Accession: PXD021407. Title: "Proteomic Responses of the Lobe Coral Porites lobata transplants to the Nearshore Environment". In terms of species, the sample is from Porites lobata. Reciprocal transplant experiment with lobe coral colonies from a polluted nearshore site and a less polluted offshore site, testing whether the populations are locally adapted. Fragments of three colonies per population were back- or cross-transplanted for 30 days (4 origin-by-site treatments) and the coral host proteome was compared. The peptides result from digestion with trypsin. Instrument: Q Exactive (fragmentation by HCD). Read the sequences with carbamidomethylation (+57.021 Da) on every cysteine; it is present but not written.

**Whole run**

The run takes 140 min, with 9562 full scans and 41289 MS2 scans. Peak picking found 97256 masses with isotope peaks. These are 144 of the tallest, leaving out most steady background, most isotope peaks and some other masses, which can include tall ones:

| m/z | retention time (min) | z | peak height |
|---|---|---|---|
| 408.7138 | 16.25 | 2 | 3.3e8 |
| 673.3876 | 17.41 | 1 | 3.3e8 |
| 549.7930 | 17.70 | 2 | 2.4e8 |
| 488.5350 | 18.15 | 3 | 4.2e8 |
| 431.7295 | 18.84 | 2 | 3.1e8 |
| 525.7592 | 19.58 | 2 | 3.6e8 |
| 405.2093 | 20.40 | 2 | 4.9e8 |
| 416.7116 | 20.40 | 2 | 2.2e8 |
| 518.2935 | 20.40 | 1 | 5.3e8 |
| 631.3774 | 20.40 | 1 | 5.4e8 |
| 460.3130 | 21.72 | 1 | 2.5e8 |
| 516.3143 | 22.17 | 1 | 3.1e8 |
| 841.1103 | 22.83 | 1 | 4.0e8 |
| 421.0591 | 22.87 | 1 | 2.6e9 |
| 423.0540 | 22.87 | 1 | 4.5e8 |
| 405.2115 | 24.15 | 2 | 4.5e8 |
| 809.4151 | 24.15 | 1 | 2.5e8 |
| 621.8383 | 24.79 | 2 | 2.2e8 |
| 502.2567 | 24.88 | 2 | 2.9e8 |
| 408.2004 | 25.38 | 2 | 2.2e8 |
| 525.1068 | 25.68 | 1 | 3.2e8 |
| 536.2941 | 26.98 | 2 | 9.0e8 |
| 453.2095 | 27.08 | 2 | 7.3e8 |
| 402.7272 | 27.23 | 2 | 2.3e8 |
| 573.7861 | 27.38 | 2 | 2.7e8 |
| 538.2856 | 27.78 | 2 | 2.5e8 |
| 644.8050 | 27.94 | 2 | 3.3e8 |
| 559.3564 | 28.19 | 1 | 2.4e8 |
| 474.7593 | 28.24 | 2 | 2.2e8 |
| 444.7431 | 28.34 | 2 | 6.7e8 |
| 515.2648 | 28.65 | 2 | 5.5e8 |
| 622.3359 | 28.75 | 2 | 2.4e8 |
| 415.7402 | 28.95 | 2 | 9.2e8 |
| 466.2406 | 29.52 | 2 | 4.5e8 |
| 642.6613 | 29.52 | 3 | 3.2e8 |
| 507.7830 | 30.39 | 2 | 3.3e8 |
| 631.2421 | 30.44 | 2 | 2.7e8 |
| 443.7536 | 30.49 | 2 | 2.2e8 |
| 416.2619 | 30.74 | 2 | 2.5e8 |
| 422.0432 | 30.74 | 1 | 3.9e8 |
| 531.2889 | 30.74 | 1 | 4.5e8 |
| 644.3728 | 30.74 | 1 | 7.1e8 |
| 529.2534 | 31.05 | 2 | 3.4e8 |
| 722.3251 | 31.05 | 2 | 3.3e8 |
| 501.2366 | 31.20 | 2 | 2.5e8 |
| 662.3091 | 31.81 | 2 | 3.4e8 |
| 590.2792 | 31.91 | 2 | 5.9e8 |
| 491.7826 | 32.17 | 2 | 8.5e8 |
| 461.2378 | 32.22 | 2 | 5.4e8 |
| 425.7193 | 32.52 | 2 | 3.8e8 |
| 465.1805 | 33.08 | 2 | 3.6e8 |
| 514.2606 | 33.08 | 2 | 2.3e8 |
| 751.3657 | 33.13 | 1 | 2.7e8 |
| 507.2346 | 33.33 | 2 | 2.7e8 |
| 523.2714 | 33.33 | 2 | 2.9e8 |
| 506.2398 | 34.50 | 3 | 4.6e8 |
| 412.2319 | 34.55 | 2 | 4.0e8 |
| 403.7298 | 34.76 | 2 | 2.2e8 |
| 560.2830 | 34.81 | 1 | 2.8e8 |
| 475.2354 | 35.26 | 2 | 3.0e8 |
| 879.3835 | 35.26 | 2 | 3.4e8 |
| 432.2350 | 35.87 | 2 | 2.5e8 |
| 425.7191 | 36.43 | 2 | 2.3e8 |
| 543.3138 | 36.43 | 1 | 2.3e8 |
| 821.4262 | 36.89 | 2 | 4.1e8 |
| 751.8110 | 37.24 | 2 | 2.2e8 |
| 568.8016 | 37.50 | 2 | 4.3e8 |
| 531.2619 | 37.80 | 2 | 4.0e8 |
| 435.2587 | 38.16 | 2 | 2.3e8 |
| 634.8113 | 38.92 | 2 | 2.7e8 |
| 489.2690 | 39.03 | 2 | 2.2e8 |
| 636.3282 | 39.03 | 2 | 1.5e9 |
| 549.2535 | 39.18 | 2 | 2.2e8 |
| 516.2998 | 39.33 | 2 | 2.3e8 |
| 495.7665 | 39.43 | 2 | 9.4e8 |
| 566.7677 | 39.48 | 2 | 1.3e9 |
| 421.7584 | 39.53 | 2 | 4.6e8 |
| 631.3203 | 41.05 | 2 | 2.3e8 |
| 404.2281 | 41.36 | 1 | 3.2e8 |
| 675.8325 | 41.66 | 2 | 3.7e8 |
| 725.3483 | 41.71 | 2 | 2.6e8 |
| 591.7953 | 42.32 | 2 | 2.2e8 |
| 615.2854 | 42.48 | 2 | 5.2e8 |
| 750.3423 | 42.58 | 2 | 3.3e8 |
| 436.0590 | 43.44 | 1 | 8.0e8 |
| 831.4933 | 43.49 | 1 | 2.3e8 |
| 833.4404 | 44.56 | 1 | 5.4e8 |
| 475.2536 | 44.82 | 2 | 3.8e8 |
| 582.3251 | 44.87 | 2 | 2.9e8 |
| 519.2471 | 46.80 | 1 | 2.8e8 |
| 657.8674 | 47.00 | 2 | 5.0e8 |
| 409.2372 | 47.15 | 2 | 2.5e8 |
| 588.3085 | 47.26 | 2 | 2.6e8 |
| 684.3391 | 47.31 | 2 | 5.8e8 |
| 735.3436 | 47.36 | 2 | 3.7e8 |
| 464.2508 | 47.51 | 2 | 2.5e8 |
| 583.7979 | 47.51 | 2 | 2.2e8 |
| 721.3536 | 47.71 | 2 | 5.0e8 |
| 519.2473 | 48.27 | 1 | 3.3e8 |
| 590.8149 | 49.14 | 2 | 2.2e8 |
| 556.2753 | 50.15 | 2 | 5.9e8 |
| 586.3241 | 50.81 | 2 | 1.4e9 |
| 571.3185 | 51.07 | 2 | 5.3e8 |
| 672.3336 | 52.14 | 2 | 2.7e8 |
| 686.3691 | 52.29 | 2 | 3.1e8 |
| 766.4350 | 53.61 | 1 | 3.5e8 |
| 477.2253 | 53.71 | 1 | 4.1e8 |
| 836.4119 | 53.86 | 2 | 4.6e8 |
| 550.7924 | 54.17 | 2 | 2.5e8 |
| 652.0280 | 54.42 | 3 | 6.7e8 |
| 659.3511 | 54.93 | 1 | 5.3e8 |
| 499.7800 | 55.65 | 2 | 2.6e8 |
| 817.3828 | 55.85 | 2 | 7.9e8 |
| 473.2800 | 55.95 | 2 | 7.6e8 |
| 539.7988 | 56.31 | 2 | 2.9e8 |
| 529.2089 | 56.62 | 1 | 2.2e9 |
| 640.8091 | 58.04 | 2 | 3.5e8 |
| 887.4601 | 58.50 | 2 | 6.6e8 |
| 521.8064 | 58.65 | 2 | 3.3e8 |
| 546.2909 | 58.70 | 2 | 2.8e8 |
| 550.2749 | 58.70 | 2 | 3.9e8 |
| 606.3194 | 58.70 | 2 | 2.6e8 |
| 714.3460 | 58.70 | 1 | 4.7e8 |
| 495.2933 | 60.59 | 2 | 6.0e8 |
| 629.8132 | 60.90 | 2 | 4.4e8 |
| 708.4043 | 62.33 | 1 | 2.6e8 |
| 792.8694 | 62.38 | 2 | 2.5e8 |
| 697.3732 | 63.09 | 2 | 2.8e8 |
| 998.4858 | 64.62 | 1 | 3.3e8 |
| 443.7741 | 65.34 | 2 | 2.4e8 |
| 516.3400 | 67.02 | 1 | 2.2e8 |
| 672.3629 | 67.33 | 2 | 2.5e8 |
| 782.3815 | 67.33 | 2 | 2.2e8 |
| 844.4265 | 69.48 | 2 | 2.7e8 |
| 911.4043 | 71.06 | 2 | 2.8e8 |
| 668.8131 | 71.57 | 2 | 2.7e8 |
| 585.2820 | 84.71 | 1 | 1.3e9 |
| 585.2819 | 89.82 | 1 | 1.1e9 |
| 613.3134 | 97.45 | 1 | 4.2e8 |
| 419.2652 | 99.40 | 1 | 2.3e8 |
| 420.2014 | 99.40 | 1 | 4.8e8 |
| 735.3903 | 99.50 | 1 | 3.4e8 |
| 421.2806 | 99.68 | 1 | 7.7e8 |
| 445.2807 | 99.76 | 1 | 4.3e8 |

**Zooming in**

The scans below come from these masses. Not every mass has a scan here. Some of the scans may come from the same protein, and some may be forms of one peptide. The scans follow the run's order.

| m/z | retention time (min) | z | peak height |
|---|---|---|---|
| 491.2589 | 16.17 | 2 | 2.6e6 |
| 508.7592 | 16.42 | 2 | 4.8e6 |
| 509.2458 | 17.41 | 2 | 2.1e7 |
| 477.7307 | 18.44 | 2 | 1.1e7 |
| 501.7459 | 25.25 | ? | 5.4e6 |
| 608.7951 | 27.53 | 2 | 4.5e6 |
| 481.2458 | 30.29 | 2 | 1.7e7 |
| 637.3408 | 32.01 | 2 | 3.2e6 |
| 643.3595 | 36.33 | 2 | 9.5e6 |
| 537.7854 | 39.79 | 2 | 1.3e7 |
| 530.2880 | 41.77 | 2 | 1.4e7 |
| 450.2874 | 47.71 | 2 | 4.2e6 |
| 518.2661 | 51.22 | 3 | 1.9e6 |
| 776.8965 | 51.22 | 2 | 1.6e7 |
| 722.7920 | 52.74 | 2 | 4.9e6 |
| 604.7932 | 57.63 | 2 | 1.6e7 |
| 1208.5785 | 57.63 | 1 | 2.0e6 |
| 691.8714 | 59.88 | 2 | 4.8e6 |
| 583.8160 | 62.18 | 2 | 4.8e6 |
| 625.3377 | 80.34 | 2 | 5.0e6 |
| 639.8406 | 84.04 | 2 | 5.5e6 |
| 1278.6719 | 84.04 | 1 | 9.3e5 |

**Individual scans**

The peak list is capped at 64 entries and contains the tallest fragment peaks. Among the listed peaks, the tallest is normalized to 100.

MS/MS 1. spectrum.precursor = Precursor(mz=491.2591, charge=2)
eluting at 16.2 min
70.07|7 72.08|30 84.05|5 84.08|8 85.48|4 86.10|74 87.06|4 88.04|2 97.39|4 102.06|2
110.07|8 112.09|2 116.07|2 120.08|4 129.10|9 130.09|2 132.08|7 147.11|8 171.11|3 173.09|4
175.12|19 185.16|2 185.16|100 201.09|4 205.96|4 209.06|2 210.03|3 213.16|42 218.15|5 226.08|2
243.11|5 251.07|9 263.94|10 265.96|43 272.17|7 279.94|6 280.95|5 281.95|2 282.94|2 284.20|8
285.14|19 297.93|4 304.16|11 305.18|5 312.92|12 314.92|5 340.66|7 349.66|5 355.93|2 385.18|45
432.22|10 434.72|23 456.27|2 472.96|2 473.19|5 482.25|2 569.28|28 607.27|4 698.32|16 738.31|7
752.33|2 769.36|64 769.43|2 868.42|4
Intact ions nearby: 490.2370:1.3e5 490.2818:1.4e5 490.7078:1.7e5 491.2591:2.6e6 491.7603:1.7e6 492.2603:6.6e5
Interpretation: LVAEHQER
Estimated confidence: 99%
Competing matches: none
Identified fragments: y_1 +R 175.12 | y_2 +E 304.16 | y_3 +Q 432.22 | y_4 +H 569.28 | y_4 2+ 285.14 | y_5 +E 698.32 | y_5 2+ 349.66 | y_6 +A 769.36 | y_6 2+ 385.18 | y_7 +V 868.42 | y_7 2+ 434.72 | b_2 +LV 213.16 | b_3 +A 284.20 | y_5-H2O 2+ 340.66 | y_6-NH3 752.33 | a_2 185.16 | p-H2O 2+ 482.25 | VA internal 171.11 | AE-CO internal 173.09 | AE internal 201.09 | immonium V 72.08 | immonium E-H2O 84.05 | immonium L/I 86.10 | immonium E 102.06 | immonium H 110.07 | immonium R-NH3 112.09

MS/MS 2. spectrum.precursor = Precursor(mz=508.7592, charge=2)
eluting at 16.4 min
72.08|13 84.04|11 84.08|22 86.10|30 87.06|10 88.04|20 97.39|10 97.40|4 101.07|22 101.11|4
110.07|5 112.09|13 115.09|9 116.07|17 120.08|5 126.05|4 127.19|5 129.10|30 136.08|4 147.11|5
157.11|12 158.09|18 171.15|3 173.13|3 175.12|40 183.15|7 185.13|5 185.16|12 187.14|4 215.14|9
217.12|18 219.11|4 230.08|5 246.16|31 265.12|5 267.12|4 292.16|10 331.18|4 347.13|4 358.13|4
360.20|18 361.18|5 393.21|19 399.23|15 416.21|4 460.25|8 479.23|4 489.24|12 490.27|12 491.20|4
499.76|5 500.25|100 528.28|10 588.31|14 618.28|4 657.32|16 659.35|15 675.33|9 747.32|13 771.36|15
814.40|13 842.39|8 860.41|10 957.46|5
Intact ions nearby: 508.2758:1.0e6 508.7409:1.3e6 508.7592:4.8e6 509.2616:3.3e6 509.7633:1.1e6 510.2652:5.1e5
Interpretation: RIEEENAR
Estimated confidence: 99%
Competing matches: none
Identified fragments: y_1 +R 175.12 | y_2 +A 246.16 | y_3 +N 360.20 | y_4 +E 489.24 | y_5 +E 618.28 | y_6 +E 747.32 | y_7 +I 860.41 | b_3 +RIE 399.23 | b_4 +E 528.28 | b_5 +E 657.32 | b_6 +N 771.36 | b_7 +A 842.39 | y_1-H2O 157.11 | y_1-NH3 158.09 | a_7 814.40 | p-NH3 2+ 500.25 | immonium E-H2O 84.04 | immonium L/I 86.10 | immonium N 87.06 | immonium R-NH3 112.09
Likely also present: NDQAQVDAR, 2+, precursor 508.74. Ions: b_2 230.08 | b_3 358.13 | y_3 361.18 | y_4 460.25 | y_5 588.31 | y_6 659.35

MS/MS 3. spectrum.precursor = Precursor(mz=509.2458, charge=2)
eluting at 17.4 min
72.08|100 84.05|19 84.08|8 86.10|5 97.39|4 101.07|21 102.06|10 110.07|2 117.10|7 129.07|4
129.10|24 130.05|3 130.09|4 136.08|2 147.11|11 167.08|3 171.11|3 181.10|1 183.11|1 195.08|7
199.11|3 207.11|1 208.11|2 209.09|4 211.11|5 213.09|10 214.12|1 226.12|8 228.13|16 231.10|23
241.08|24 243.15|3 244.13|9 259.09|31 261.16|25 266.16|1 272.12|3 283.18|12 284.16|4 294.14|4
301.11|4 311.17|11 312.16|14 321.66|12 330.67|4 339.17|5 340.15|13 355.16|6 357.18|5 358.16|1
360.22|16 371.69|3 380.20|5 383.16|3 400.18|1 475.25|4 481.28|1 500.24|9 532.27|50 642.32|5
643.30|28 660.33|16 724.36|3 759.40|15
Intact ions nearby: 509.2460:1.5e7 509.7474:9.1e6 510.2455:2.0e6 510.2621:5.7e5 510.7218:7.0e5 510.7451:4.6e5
Interpretation: EEVQGDVNK
Estimated confidence: 99%
Competing matches: none
Identified fragments: y_1 +K 147.11 | y_2 +N 261.16 | y_3 +V 360.22 | y_4 +D 475.25 | y_5 +G 532.27 | y_6 +Q 660.33 | y_6 2+ 330.67 | y_7 +V 759.40 | y_7 2+ 380.20 | b_2 +EE 259.09 | b_3 +V 358.16 | y_1-H2O 129.10 | y_1-NH3 130.09 | y_2-H2O 243.15 | y_2-NH3 244.13 | y_6-H2O 642.32 | y_6-NH3 643.30 | y_6-H2O 2+ 321.66 | y_7-NH3 2+ 371.69 | b_2-H2O 241.08 | b_3-H2O 340.15 | a_1 102.06 | a_2 231.10 | p-H2O 2+ 500.24 | VN internal 214.12 | VQ internal 228.13 | GDV internal 272.12 | QGD internal 301.11 | EVQ-H2O internal 339.17 | EVQ internal 357.18 | VQGD internal 400.18 | immonium V 72.08 | immonium E-H2O 84.05 | immonium K-NH3 84.08 | immonium Q 101.07

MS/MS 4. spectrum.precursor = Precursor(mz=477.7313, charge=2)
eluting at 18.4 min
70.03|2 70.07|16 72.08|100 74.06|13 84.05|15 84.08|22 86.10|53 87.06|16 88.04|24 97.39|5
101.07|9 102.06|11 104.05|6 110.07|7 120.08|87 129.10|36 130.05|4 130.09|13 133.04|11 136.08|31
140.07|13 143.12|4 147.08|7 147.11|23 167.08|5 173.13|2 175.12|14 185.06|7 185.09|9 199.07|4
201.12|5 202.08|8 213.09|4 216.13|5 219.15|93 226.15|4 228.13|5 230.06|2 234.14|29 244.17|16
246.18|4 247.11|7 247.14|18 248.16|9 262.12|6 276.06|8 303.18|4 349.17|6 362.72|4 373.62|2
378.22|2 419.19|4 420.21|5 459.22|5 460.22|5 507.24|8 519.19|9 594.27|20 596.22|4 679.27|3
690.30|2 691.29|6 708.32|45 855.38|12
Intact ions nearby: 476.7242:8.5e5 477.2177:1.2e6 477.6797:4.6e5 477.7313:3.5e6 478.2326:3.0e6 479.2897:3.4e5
Interpretation: VFNSSADSK
Estimated confidence: 99%
Competing matches: none
Identified fragments: y_1 +K 147.11 | y_2 +S 234.14 | y_3 +D 349.17 | y_4 +A 420.21 | y_5 +S 507.24 | y_6 +S 594.27 | y_7 +N 708.32 | y_8 +F 855.38 | b_2 +VF 247.14 | y_1-H2O 129.10 | y_1-NH3 130.09 | y_2-H2O 216.13 | y_7-H2O 690.30 | y_7-NH3 691.29 | y_8-H2O 2+ 419.19 | a_2 219.15 | NS internal 202.08 | FN internal 262.12 | immonium V 72.08 | immonium K-NH3 84.08 | immonium N 87.06 | immonium D 88.04 | immonium F 120.08

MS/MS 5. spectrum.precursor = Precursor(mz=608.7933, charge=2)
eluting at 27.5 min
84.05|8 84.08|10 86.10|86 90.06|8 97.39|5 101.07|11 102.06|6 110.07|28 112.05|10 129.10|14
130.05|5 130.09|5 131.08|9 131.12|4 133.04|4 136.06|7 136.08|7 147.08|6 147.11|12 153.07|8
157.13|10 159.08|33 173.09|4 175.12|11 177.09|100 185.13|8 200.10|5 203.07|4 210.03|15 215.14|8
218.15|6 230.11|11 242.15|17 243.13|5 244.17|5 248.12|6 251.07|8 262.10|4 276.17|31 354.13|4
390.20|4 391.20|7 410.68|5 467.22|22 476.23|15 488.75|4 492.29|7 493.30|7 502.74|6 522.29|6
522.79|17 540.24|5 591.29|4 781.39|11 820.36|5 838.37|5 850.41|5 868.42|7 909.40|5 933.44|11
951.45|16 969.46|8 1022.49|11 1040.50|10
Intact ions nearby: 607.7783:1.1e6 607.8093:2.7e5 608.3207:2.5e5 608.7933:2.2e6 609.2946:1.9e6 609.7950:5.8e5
Interpretation: IQLHSSDSTASA
Estimated confidence: 99%
Competing matches: none
Identified fragments: y_1 +A 90.06 | y_2 +S 177.09 | y_3 +A 248.12 | b_2 +IQ 242.15 | b_4 +LH 492.29 | b_7 +SSD 781.39 | b_7 2+ 391.20 | b_8 +S 868.42 | b_9 +T 969.46 | b_10 +A 1040.50 | y_2-H2O 159.08 | y_3-H2O 230.11 | b_8-H2O 850.41 | b_9-H2O 951.45 | b_9-H2O 2+ 476.23 | b_10-H2O 1022.49 | TA internal 173.09 | SD internal 203.07 | immonium Q-NH3 84.05 | immonium L/I 86.10 | immonium Q 101.07 | immonium H 110.07

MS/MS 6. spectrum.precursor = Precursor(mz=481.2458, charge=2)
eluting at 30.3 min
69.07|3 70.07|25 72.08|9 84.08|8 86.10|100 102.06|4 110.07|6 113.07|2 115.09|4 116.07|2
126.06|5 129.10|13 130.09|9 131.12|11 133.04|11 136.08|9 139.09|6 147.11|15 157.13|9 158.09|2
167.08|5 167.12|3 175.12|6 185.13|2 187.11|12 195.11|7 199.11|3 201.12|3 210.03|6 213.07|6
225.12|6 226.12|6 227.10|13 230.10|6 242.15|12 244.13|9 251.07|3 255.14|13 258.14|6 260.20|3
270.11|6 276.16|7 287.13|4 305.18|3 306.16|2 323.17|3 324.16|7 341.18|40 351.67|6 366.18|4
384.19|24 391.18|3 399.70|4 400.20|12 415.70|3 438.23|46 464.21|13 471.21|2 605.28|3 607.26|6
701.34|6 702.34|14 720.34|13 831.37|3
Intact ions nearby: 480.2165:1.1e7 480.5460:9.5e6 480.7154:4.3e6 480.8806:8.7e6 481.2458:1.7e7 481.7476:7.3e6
Interpretation: IQLTDDEK
Estimated confidence: 99%
Competing matches: none
Identified fragments: y_1 +K 147.11 | y_2 +E 276.16 | y_3 +D 391.18 | y_5 +TD 607.26 | y_6 +L 720.34 | b_2 +IQ 242.15 | y_1-H2O 129.10 | y_1-NH3 130.09 | y_2-H2O 258.14 | y_7-NH3 831.37 | y_7-H2O 2+ 415.70 | b_2-NH3 225.12 | immonium K-NH3 84.08 | immonium L/I 86.10 | immonium E 102.06

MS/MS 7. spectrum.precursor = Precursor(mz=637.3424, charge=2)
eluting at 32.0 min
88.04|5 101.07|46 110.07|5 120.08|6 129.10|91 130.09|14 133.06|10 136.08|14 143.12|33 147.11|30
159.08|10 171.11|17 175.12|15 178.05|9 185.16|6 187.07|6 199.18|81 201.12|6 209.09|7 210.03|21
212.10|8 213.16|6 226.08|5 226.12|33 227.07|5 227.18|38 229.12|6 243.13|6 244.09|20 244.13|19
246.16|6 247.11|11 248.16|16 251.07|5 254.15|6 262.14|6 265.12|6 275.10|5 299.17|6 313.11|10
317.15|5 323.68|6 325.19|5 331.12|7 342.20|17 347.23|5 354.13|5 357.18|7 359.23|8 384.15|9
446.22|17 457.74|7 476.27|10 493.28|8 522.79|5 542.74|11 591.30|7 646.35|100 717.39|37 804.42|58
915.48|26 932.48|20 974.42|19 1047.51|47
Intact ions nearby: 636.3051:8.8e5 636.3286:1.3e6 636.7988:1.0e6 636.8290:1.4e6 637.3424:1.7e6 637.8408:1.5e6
Interpretation: LLDQSAPTTTAR
Estimated confidence: 99%
Competing matches: none
Identified fragments: y_1 +R 175.12 | y_2 +A 246.16 | y_6 646.35 | y_6 2+ 323.68 | y_7 +A 717.39 | y_8 +S 804.42 | y_9 +Q 932.48 | y_10 +D 1047.51 | b_2 +LL 227.18 | b_3 +D 342.20 | y_9-H2O 2+ 457.74 | a_2 199.18 | DQS-H2O internal 313.11 | DQS internal 331.12 | LDQ internal 357.18 | immonium D 88.04 | immonium Q 101.07

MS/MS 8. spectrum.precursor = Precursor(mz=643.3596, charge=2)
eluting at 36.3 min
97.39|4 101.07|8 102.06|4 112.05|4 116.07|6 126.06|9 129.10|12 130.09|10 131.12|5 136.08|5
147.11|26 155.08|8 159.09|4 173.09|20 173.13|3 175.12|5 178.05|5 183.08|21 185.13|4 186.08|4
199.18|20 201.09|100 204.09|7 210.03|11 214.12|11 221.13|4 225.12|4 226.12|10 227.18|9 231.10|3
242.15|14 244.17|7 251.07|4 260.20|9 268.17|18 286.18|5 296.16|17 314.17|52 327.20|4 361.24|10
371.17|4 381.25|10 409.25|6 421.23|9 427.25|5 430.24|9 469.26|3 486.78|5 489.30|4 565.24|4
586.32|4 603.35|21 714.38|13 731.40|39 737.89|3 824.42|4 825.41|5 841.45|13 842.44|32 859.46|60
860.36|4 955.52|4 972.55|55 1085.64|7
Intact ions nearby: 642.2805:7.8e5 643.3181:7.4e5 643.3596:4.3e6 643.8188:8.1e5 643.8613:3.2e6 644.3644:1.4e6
Interpretation: EAIIQQNQTLK
Estimated confidence: 99%
Competing matches: none
Identified fragments: y_1 +K 147.11 | y_2 +L 260.20 | y_3 +T 361.24 | y_4 +Q 489.30 | y_5 +N 603.35 | y_6 +Q 731.40 | y_7 +Q 859.46 | y_7 2+ 430.24 | y_8 +I 972.55 | y_8 2+ 486.78 | y_9 +I 1085.64 | b_2 +EA 201.09 | b_3 +I 314.17 | b_4 +I 427.25 | y_1-H2O 129.10 | y_1-NH3 130.09 | y_5-NH3 586.32 | y_6-NH3 714.38 | y_7-H2O 841.45 | y_7-NH3 842.44 | y_7-H2O 2+ 421.23 | y_8-NH3 955.52 | b_2-H2O 183.08 | b_3-H2O 296.16 | b_4-H2O 409.25 | a_1 102.06 | a_2 173.09 | a_3 286.18 | AI internal 185.13 | II-CO internal 199.18 | II internal 227.18 | IQ internal 242.15 | QQN internal 371.17 | immonium Q 101.07

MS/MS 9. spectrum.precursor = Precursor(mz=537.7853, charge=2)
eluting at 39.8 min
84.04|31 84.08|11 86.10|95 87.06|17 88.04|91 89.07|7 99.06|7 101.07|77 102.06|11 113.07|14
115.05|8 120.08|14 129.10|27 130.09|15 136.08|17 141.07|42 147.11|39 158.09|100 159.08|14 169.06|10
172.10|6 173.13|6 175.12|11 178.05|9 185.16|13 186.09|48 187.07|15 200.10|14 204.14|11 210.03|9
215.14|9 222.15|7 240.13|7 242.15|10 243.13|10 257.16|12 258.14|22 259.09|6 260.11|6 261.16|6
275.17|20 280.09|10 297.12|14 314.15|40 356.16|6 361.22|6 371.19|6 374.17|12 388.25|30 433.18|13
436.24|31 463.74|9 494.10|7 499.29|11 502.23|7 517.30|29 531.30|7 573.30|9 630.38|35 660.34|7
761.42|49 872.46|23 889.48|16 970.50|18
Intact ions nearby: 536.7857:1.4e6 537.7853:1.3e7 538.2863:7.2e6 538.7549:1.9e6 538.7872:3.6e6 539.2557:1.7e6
Interpretation: NAQMIELQK
Estimated confidence: 99%
Competing matches: none
Identified fragments: y_1 +K 147.11 | y_2 +Q 275.17 | y_3 +L 388.25 | y_4 +E 517.30 | y_5 +I 630.38 | y_6 +M 761.42 | y_7 +Q 889.48 | b_2 +NA 186.09 | b_3 +Q 314.15 | y_1-H2O 129.10 | y_1-NH3 130.09 | y_2-H2O 257.16 | y_2-NH3 258.14 | y_4-H2O 499.29 | y_7-NH3 872.46 | y_7-H2O 2+ 436.24 | b_2-NH3 169.06 | b_3-NH3 297.12 | a_1 87.06 | a_2 158.09 | AQ internal 200.10 | IE-CO internal 215.14 | LQ internal 242.15 | IE internal 243.13 | QM internal 260.11 | MIE-H2O internal 356.16 | ELQ internal 371.19 | MIE internal 374.17 | QMIE internal 502.23 | immonium E-H2O 84.04 | immonium K-NH3 84.08 | immonium L/I 86.10 | immonium Q 101.07 | immonium E 102.06

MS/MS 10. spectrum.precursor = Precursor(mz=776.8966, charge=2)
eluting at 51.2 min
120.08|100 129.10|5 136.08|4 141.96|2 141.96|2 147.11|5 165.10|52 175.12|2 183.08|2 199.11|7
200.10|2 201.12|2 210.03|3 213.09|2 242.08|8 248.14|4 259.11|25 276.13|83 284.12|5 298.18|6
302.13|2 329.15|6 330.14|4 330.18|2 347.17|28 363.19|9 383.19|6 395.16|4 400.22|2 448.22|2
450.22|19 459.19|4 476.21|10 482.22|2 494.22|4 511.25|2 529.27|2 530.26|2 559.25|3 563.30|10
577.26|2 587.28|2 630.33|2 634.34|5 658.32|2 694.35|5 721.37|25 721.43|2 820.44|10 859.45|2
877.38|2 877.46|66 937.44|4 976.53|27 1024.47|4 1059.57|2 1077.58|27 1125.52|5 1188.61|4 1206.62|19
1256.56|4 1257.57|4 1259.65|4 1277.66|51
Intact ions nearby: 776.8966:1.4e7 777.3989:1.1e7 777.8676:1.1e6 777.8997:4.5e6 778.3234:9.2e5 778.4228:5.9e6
Interpretation: FQAETVGVSALSSEK
Estimated confidence: 99%
Competing matches: none
Identified fragments: y_1 +K 147.11 | y_3 +SE 363.19 | y_4 +S 450.22 | y_5 +L 563.30 | y_6 +A 634.34 | y_7 +S 721.37 | y_8 +V 820.44 | y_9 +G 877.46 | y_10 +V 976.53 | y_11 +T 1077.58 | y_12 +E 1206.62 | b_2 +FQ 276.13 | b_3 +A 347.17 | b_4 +E 476.21 | b_5 +T 577.26 | y_1-H2O 129.10 | y_9-H2O 859.45 | y_11-H2O 1059.57 | y_12-H2O 1188.61 | y_13-H2O 2+ 630.33 | y_14-H2O 2+ 694.35 | b_2-NH3 259.11 | b_3-NH3 330.14 | b_4-NH3 459.19 | b_5-H2O 559.25 | b_6-H2O 658.32 | a_2 248.14 | a_4 448.22 | QA internal 200.10 | TV internal 201.12 | AET-H2O internal 284.12 | AET internal 302.13 | QAE internal 329.15 | immonium F 120.08

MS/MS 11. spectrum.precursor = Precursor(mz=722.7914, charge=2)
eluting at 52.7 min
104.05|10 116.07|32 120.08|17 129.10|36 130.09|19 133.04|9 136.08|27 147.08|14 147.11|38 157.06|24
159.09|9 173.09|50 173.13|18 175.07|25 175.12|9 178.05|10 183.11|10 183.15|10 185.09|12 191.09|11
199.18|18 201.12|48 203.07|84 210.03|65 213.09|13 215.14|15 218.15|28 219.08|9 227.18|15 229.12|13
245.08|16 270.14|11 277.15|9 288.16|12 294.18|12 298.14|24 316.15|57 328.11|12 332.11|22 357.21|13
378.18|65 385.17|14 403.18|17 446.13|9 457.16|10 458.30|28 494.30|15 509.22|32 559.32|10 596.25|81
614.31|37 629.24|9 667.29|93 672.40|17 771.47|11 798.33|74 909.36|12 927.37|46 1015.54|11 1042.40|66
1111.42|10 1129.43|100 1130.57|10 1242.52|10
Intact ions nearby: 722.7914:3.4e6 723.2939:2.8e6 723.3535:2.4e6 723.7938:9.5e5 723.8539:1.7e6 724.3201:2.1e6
Interpretation: SDLSDEMASMCAK
Estimated confidence: 99%
Competing matches: none
Identified fragments: y_1 +K 147.11 | y_2 +A 218.15 | y_3 +C 378.18 | y_4 +M 509.22 | y_5 +S 596.25 | y_6 +A 667.29 | y_7 +M 798.33 | y_8 +E 927.37 | y_9 +D 1042.40 | y_10 +S 1129.43 | y_11 +L 1242.52 | b_2 +SD 203.07 | b_3 +L 316.15 | b_4 +S 403.18 | y_1-H2O 129.10 | y_1-NH3 130.09 | y_2-NH3 201.12 | y_8-H2O 909.36 | y_10-H2O 1111.42 | b_3-H2O 298.14 | b_4-H2O 385.17 | b_6-H2O 629.24 | a_2 175.07 | a_3 288.16 | SM-CO internal 191.09 | SM internal 219.08 | DL internal 229.12 | DE internal 245.08 | SDE internal 332.11 | immonium M 104.05 | immonium C(cam) 133.04

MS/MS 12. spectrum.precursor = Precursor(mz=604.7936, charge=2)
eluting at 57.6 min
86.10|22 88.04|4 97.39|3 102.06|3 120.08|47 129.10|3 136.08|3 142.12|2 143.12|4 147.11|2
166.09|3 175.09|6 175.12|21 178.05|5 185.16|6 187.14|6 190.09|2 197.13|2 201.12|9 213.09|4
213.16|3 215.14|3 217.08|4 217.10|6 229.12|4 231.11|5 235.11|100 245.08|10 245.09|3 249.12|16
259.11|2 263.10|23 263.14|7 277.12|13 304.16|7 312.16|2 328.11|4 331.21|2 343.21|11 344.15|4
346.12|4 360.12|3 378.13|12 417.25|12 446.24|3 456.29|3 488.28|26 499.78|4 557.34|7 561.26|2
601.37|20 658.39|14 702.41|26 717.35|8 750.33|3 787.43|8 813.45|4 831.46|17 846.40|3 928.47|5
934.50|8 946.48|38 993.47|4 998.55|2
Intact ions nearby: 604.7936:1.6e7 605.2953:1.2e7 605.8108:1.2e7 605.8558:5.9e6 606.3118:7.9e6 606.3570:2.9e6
Interpretation: DFDETLALER
Estimated confidence: 99%
Competing matches: none
Identified fragments: y_1 +R 175.12 | y_2 +E 304.16 | y_3 +L 417.25 | y_4 +A 488.28 | y_5 +L 601.37 | y_6 +T 702.41 | y_7 +E 831.46 | y_8 +D 946.48 | b_2 +DF 263.10 | b_3 +D 378.13 | y_7-H2O 813.45 | y_8-H2O 928.47 | b_2-H2O 245.09 | b_3-H2O 360.12 | a_1 88.04 | a_2 235.11 | TL-CO internal 187.14 | TL-H2O internal 197.13 | TL internal 215.14 | DE-CO internal 217.08 | DE internal 245.08 | DET-H2O internal 328.11 | DET internal 346.12 | immonium L/I 86.10 | immonium E 102.06 | immonium F 120.08

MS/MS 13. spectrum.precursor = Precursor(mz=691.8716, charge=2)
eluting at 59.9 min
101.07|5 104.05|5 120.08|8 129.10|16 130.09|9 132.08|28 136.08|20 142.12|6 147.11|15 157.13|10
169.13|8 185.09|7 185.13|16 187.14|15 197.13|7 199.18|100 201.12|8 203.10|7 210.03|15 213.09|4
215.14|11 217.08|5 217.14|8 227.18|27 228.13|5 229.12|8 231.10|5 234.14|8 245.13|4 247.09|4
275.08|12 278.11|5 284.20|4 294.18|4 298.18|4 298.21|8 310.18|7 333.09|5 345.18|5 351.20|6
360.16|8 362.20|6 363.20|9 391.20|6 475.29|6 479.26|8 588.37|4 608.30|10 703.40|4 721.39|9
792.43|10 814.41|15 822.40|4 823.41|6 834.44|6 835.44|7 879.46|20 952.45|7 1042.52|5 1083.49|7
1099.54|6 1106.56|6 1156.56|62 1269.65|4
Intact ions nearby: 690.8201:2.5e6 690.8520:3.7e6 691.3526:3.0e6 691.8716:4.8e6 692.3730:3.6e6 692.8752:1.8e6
Interpretation: IIGGYSAIEQGFK
Estimated confidence: 99%
Competing matches: none
Identified fragments: y_1 +K 147.11 | y_2 +F 294.18 | y_3 +G 351.20 | y_4 +Q 479.26 | y_5 +E 608.30 | y_6 +I 721.39 | y_7 +A 792.43 | y_8 +S 879.46 | y_9 +Y 1042.52 | y_10 +G 1099.54 | y_11 +G 1156.56 | y_12 +I 1269.65 | b_2 +II 227.18 | b_3 +G 284.20 | y_1-H2O 129.10 | y_1-NH3 130.09 | a_2 199.18 | AI-CO internal 157.13 | AI internal 185.13 | IGG internal 228.13 | GGY internal 278.11 | IGGY internal 391.20 | immonium Q 101.07 | immonium F 120.08 | immonium Y 136.08

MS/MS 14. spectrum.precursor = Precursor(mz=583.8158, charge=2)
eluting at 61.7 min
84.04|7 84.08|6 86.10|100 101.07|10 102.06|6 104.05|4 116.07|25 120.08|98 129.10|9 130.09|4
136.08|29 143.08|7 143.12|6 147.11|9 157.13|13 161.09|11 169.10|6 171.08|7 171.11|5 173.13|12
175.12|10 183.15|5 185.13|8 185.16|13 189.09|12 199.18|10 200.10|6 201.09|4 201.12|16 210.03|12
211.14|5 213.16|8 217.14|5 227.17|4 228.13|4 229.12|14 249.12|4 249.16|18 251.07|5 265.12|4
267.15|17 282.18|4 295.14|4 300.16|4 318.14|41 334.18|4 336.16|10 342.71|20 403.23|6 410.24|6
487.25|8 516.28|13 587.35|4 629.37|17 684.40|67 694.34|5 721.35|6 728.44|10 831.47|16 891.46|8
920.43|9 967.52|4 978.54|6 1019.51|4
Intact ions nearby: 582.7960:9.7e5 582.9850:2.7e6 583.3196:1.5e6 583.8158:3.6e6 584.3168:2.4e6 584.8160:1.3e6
Interpretation: STFFPALQGAK
Estimated confidence: 99%
Competing matches: none
Identified fragments: y_1 +K 147.11 | y_4 +QGA 403.23 | y_6 +AL 587.35 | y_7 +P 684.40 | y_7 2+ 342.71 | y_8 +F 831.47 | y_9 +F 978.54 | b_2 +ST 189.09 | b_3 +F 336.16 | y_1-H2O 129.10 | y_1-NH3 130.09 | y_2-NH3 201.12 | b_2-H2O 171.08 | b_3-H2O 318.14 | a_2 161.09 | AL-CO internal 157.13 | PA internal 169.10 | AL internal 185.13 | TF internal 249.12 | FF-CO internal 267.15 | PAL internal 282.18 | FF internal 295.14 | PALQ internal 410.24 | immonium Q-NH3 84.04 | immonium K-NH3 84.08 | immonium L/I 86.10 | immonium Q 101.07 | immonium F 120.08

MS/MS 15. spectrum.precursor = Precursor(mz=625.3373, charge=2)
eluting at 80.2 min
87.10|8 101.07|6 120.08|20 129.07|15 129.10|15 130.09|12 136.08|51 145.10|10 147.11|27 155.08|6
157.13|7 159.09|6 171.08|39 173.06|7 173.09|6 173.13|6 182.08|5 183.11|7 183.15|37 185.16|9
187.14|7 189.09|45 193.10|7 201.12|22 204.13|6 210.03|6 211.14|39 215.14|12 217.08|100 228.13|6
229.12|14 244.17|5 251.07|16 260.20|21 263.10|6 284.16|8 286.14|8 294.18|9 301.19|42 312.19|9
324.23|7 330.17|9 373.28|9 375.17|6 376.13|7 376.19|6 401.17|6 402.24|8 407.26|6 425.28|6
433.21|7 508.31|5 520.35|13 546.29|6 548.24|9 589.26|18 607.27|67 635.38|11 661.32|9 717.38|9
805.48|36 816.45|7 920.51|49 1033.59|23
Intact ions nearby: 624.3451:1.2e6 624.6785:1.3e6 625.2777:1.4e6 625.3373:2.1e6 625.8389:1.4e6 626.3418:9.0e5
Interpretation: TDLDGLDFILK
Estimated confidence: 99%
Competing matches: none
Identified fragments: y_1 +K 147.11 | y_2 +L 260.20 | y_3 +I 373.28 | y_4 +F 520.35 | y_5 +D 635.38 | y_7 +GL 805.48 | y_8 +D 920.51 | y_9 +L 1033.59 | b_2 +TD 217.08 | b_3 +L 330.17 | y_1-H2O 129.10 | y_1-NH3 130.09 | a_2 189.09 | LDG internal 286.14 | LDF internal 376.19 | DLDG internal 401.17 | GLDF internal 433.21 | immonium F 120.08

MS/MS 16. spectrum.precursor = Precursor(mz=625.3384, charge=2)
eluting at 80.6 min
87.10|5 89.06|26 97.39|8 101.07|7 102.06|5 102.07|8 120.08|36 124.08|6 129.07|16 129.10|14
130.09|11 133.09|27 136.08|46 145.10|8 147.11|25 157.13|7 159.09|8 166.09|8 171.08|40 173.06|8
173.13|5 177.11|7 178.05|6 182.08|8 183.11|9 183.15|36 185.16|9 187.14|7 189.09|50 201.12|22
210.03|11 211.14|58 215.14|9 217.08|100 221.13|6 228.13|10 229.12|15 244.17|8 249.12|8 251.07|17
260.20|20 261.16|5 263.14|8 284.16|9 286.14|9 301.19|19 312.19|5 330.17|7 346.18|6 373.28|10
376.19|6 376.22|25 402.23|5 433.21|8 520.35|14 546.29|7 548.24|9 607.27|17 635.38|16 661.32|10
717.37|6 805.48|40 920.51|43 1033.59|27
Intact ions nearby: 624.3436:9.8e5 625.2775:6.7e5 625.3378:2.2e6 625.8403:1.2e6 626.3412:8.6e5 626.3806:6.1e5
The same precursor as scan 15 and at about the same time. The peaks in common include that scan's y_1, y_2, y_3, y_4, y_5, y_7, y_8 and y_9.
Interpretation: TDLDGLDFILK
Estimated confidence: 99%
Competing matches: none
Identified fragments: y_1 +K 147.11 | y_2 +L 260.20 | y_3 +I 373.28 | y_4 +F 520.35 | y_5 +D 635.38 | y_7 +GL 805.48 | y_8 +D 920.51 | y_9 +L 1033.59 | b_2 +TD 217.08 | b_3 +L 330.17 | y_1-H2O 129.10 | y_1-NH3 130.09 | a_2 189.09 | LDG internal 286.14 | LDF internal 376.19 | GLDF internal 433.21 | immonium F 120.08

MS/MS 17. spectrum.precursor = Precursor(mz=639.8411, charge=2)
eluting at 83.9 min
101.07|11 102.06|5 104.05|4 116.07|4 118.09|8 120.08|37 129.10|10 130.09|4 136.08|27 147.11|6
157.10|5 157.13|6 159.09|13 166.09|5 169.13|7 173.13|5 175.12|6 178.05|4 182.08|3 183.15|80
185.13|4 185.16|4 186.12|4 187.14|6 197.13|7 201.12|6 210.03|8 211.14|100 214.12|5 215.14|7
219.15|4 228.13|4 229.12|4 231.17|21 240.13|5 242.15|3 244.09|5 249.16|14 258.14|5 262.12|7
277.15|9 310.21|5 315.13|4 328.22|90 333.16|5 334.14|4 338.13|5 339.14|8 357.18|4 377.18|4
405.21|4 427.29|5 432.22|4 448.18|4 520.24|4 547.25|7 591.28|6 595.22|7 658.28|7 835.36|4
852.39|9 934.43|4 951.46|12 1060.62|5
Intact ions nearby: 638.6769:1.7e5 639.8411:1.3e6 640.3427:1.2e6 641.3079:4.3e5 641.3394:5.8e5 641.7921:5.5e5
Interpretation: YLQDAFNVPLV
Estimated confidence: 99%
Competing matches: none
Identified fragments: y_1 +V 118.09 | y_2 +L 231.17 | y_3 +P 328.22 | y_4 +V 427.29 | b_2 +YL 277.15 | b_3 +Q 405.21 | b_4 +D 520.24 | b_5 +A 591.28 | b_7 +FN 852.39 | b_8 +V 951.46 | y_3-H2O 310.21 | b_7-NH3 835.36 | b_8-NH3 934.43 | a_2 249.16 | QDA internal 315.13 | AFN internal 333.16 | DAF internal 334.14 | LQD internal 357.18 | AFNV internal 432.22 | DAFN internal 448.18 | immonium Q 101.07 | immonium F 120.08 | immonium Y 136.08

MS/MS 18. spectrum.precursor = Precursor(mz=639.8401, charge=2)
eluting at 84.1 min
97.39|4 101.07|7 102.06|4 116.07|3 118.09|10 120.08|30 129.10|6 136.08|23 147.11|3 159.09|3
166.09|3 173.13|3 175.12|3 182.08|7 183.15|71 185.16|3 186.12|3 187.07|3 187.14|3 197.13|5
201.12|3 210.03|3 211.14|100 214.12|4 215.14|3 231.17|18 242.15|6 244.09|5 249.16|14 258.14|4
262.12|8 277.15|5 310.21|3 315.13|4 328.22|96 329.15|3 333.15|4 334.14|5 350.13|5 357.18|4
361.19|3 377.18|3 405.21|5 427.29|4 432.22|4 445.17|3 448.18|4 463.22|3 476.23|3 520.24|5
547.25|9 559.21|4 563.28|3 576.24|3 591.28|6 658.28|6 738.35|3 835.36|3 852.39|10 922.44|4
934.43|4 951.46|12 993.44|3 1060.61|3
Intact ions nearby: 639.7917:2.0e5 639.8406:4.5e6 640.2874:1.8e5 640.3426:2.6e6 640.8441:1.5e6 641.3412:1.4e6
Same precursor as scan 17 and at about the same time. Shared peaks include that scan's b_4, b_5, b_7, b_8, y_1, y_2, y_3 and y_4.
Interpretation: YLQDAFNVPLV
Estimated confidence: 99%
Competing matches: none
Identified fragments: y_1 +V 118.09 | y_2 +L 231.17 | y_3 +P 328.22 | y_4 +V 427.29 | b_2 +YL 277.15 | b_3 +Q 405.21 | b_4 +D 520.24 | b_5 +A 591.28 | b_6 +F 738.35 | b_7 +N 852.39 | b_8 +V 951.46 | y_3-H2O 310.21 | b_7-NH3 835.36 | b_8-NH3 934.43 | a_2 249.16 | a_5 563.28 | PL-CO internal 183.15 | NV-CO internal 186.12 | DA internal 187.07 | VP internal 197.13 | PL internal 211.14 | NV internal 214.12 | LQ internal 242.15 | QD internal 244.09 | FN internal 262.12 | QDA internal 315.13 | AFN internal 333.15 | DAF internal 334.14 | LQD internal 357.18 | FNV internal 361.19 | AFNV internal 432.22 | DAFN internal 448.18 | immonium Q 101.07 | immonium F 120.08 | immonium Y 136.08

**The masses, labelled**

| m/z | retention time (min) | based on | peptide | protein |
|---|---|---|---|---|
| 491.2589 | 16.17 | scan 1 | LVAEHQER | tryptophan--tRNA ligase (A0ABN8NSB8) |
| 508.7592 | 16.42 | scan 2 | RIEEENAR | GB1/RHD3-type G domain-containing protein (A0ABN8NAA3) |
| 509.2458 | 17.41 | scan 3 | EEVQGDVNK | GB1/RHD3-type G domain-containing protein (A0ABN8NAA3) |
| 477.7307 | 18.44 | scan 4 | VFNSSADSK | GB1/RHD3-type G domain-containing protein (A0ABN8NAA3) |
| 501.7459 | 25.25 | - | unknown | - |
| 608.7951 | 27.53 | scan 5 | IQLHSSDSTASA | GB1/RHD3-type G domain-containing protein (A0ABN8NAA3) |
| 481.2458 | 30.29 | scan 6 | IQLTDDEK | tryptophan--tRNA ligase (A0ABN8NSB8) |
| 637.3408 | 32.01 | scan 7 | LLDQSAPTTTAR | BRICHOS domain-containing protein (A0ABN8S8N5) |
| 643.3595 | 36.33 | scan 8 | EAIIQQNQTLK | GB1/RHD3-type G domain-containing protein (A0ABN8NAA3) |
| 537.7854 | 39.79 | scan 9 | NAQMIELQK | GB1/RHD3-type G domain-containing protein (A0ABN8NAA3) |
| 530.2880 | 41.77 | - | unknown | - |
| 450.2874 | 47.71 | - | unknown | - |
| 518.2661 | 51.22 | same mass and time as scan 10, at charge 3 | FQAETVGVSALSSEK | a variant or close relative of GB1/RHD3-type G domain-containing protein (A0ABN8NAA3) |
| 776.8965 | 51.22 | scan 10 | FQAETVGVSALSSEK | a variant or close relative of GB1/RHD3-type G domain-containing protein (A0ABN8NAA3) |
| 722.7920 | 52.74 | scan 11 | SDLSDEMASMCAK | BRICHOS domain-containing protein (A0ABN8S8N5) |
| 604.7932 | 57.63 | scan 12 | DFDETLALER | GB1/RHD3-type G domain-containing protein (A0ABN8NAA3) |
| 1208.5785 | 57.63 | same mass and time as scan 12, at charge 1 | DFDETLALER | GB1/RHD3-type G domain-containing protein (A0ABN8NAA3) |
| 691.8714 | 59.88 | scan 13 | IIGGYSAIEQGFK | GB1/RHD3-type G domain-containing protein (A0ABN8NAA3) |
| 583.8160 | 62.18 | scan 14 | STFFPALQGAK | tryptophan--tRNA ligase (A0ABN8NSB8) |
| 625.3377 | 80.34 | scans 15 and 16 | TDLDGLDFILK | GB1/RHD3-type G domain-containing protein (A0ABN8NAA3) |
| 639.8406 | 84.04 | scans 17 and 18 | YLQDAFNVPLV | tryptophan--tRNA ligase (A0ABN8NSB8) |
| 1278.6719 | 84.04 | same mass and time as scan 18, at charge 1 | YLQDAFNVPLV | tryptophan--tRNA ligase (A0ABN8NSB8) |

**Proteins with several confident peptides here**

- Scans 1, 6, 14, 17 and 18: 4 peptides of tryptophan--tRNA ligase (PLOB_00024387, A0ABN8NSB8). These scans cover residues 1178-1196, 1333-1343 and 1437-1444 of its 1469 residues.
- Scans 2, 3, 4, 5, 8, 9, 10, 12, 13, 15 and 16: 10 peptides of GB1/RHD3-type G domain-containing protein (PLOB_00006633, A0ABN8NAA3) or of its close relatives.
- Scans 7 and 11: 2 peptides of BRICHOS domain-containing protein (PLOB_00038871, A0ABN8S8N5). These scans cover residues 129-140 and 157-169 of its 183 residues.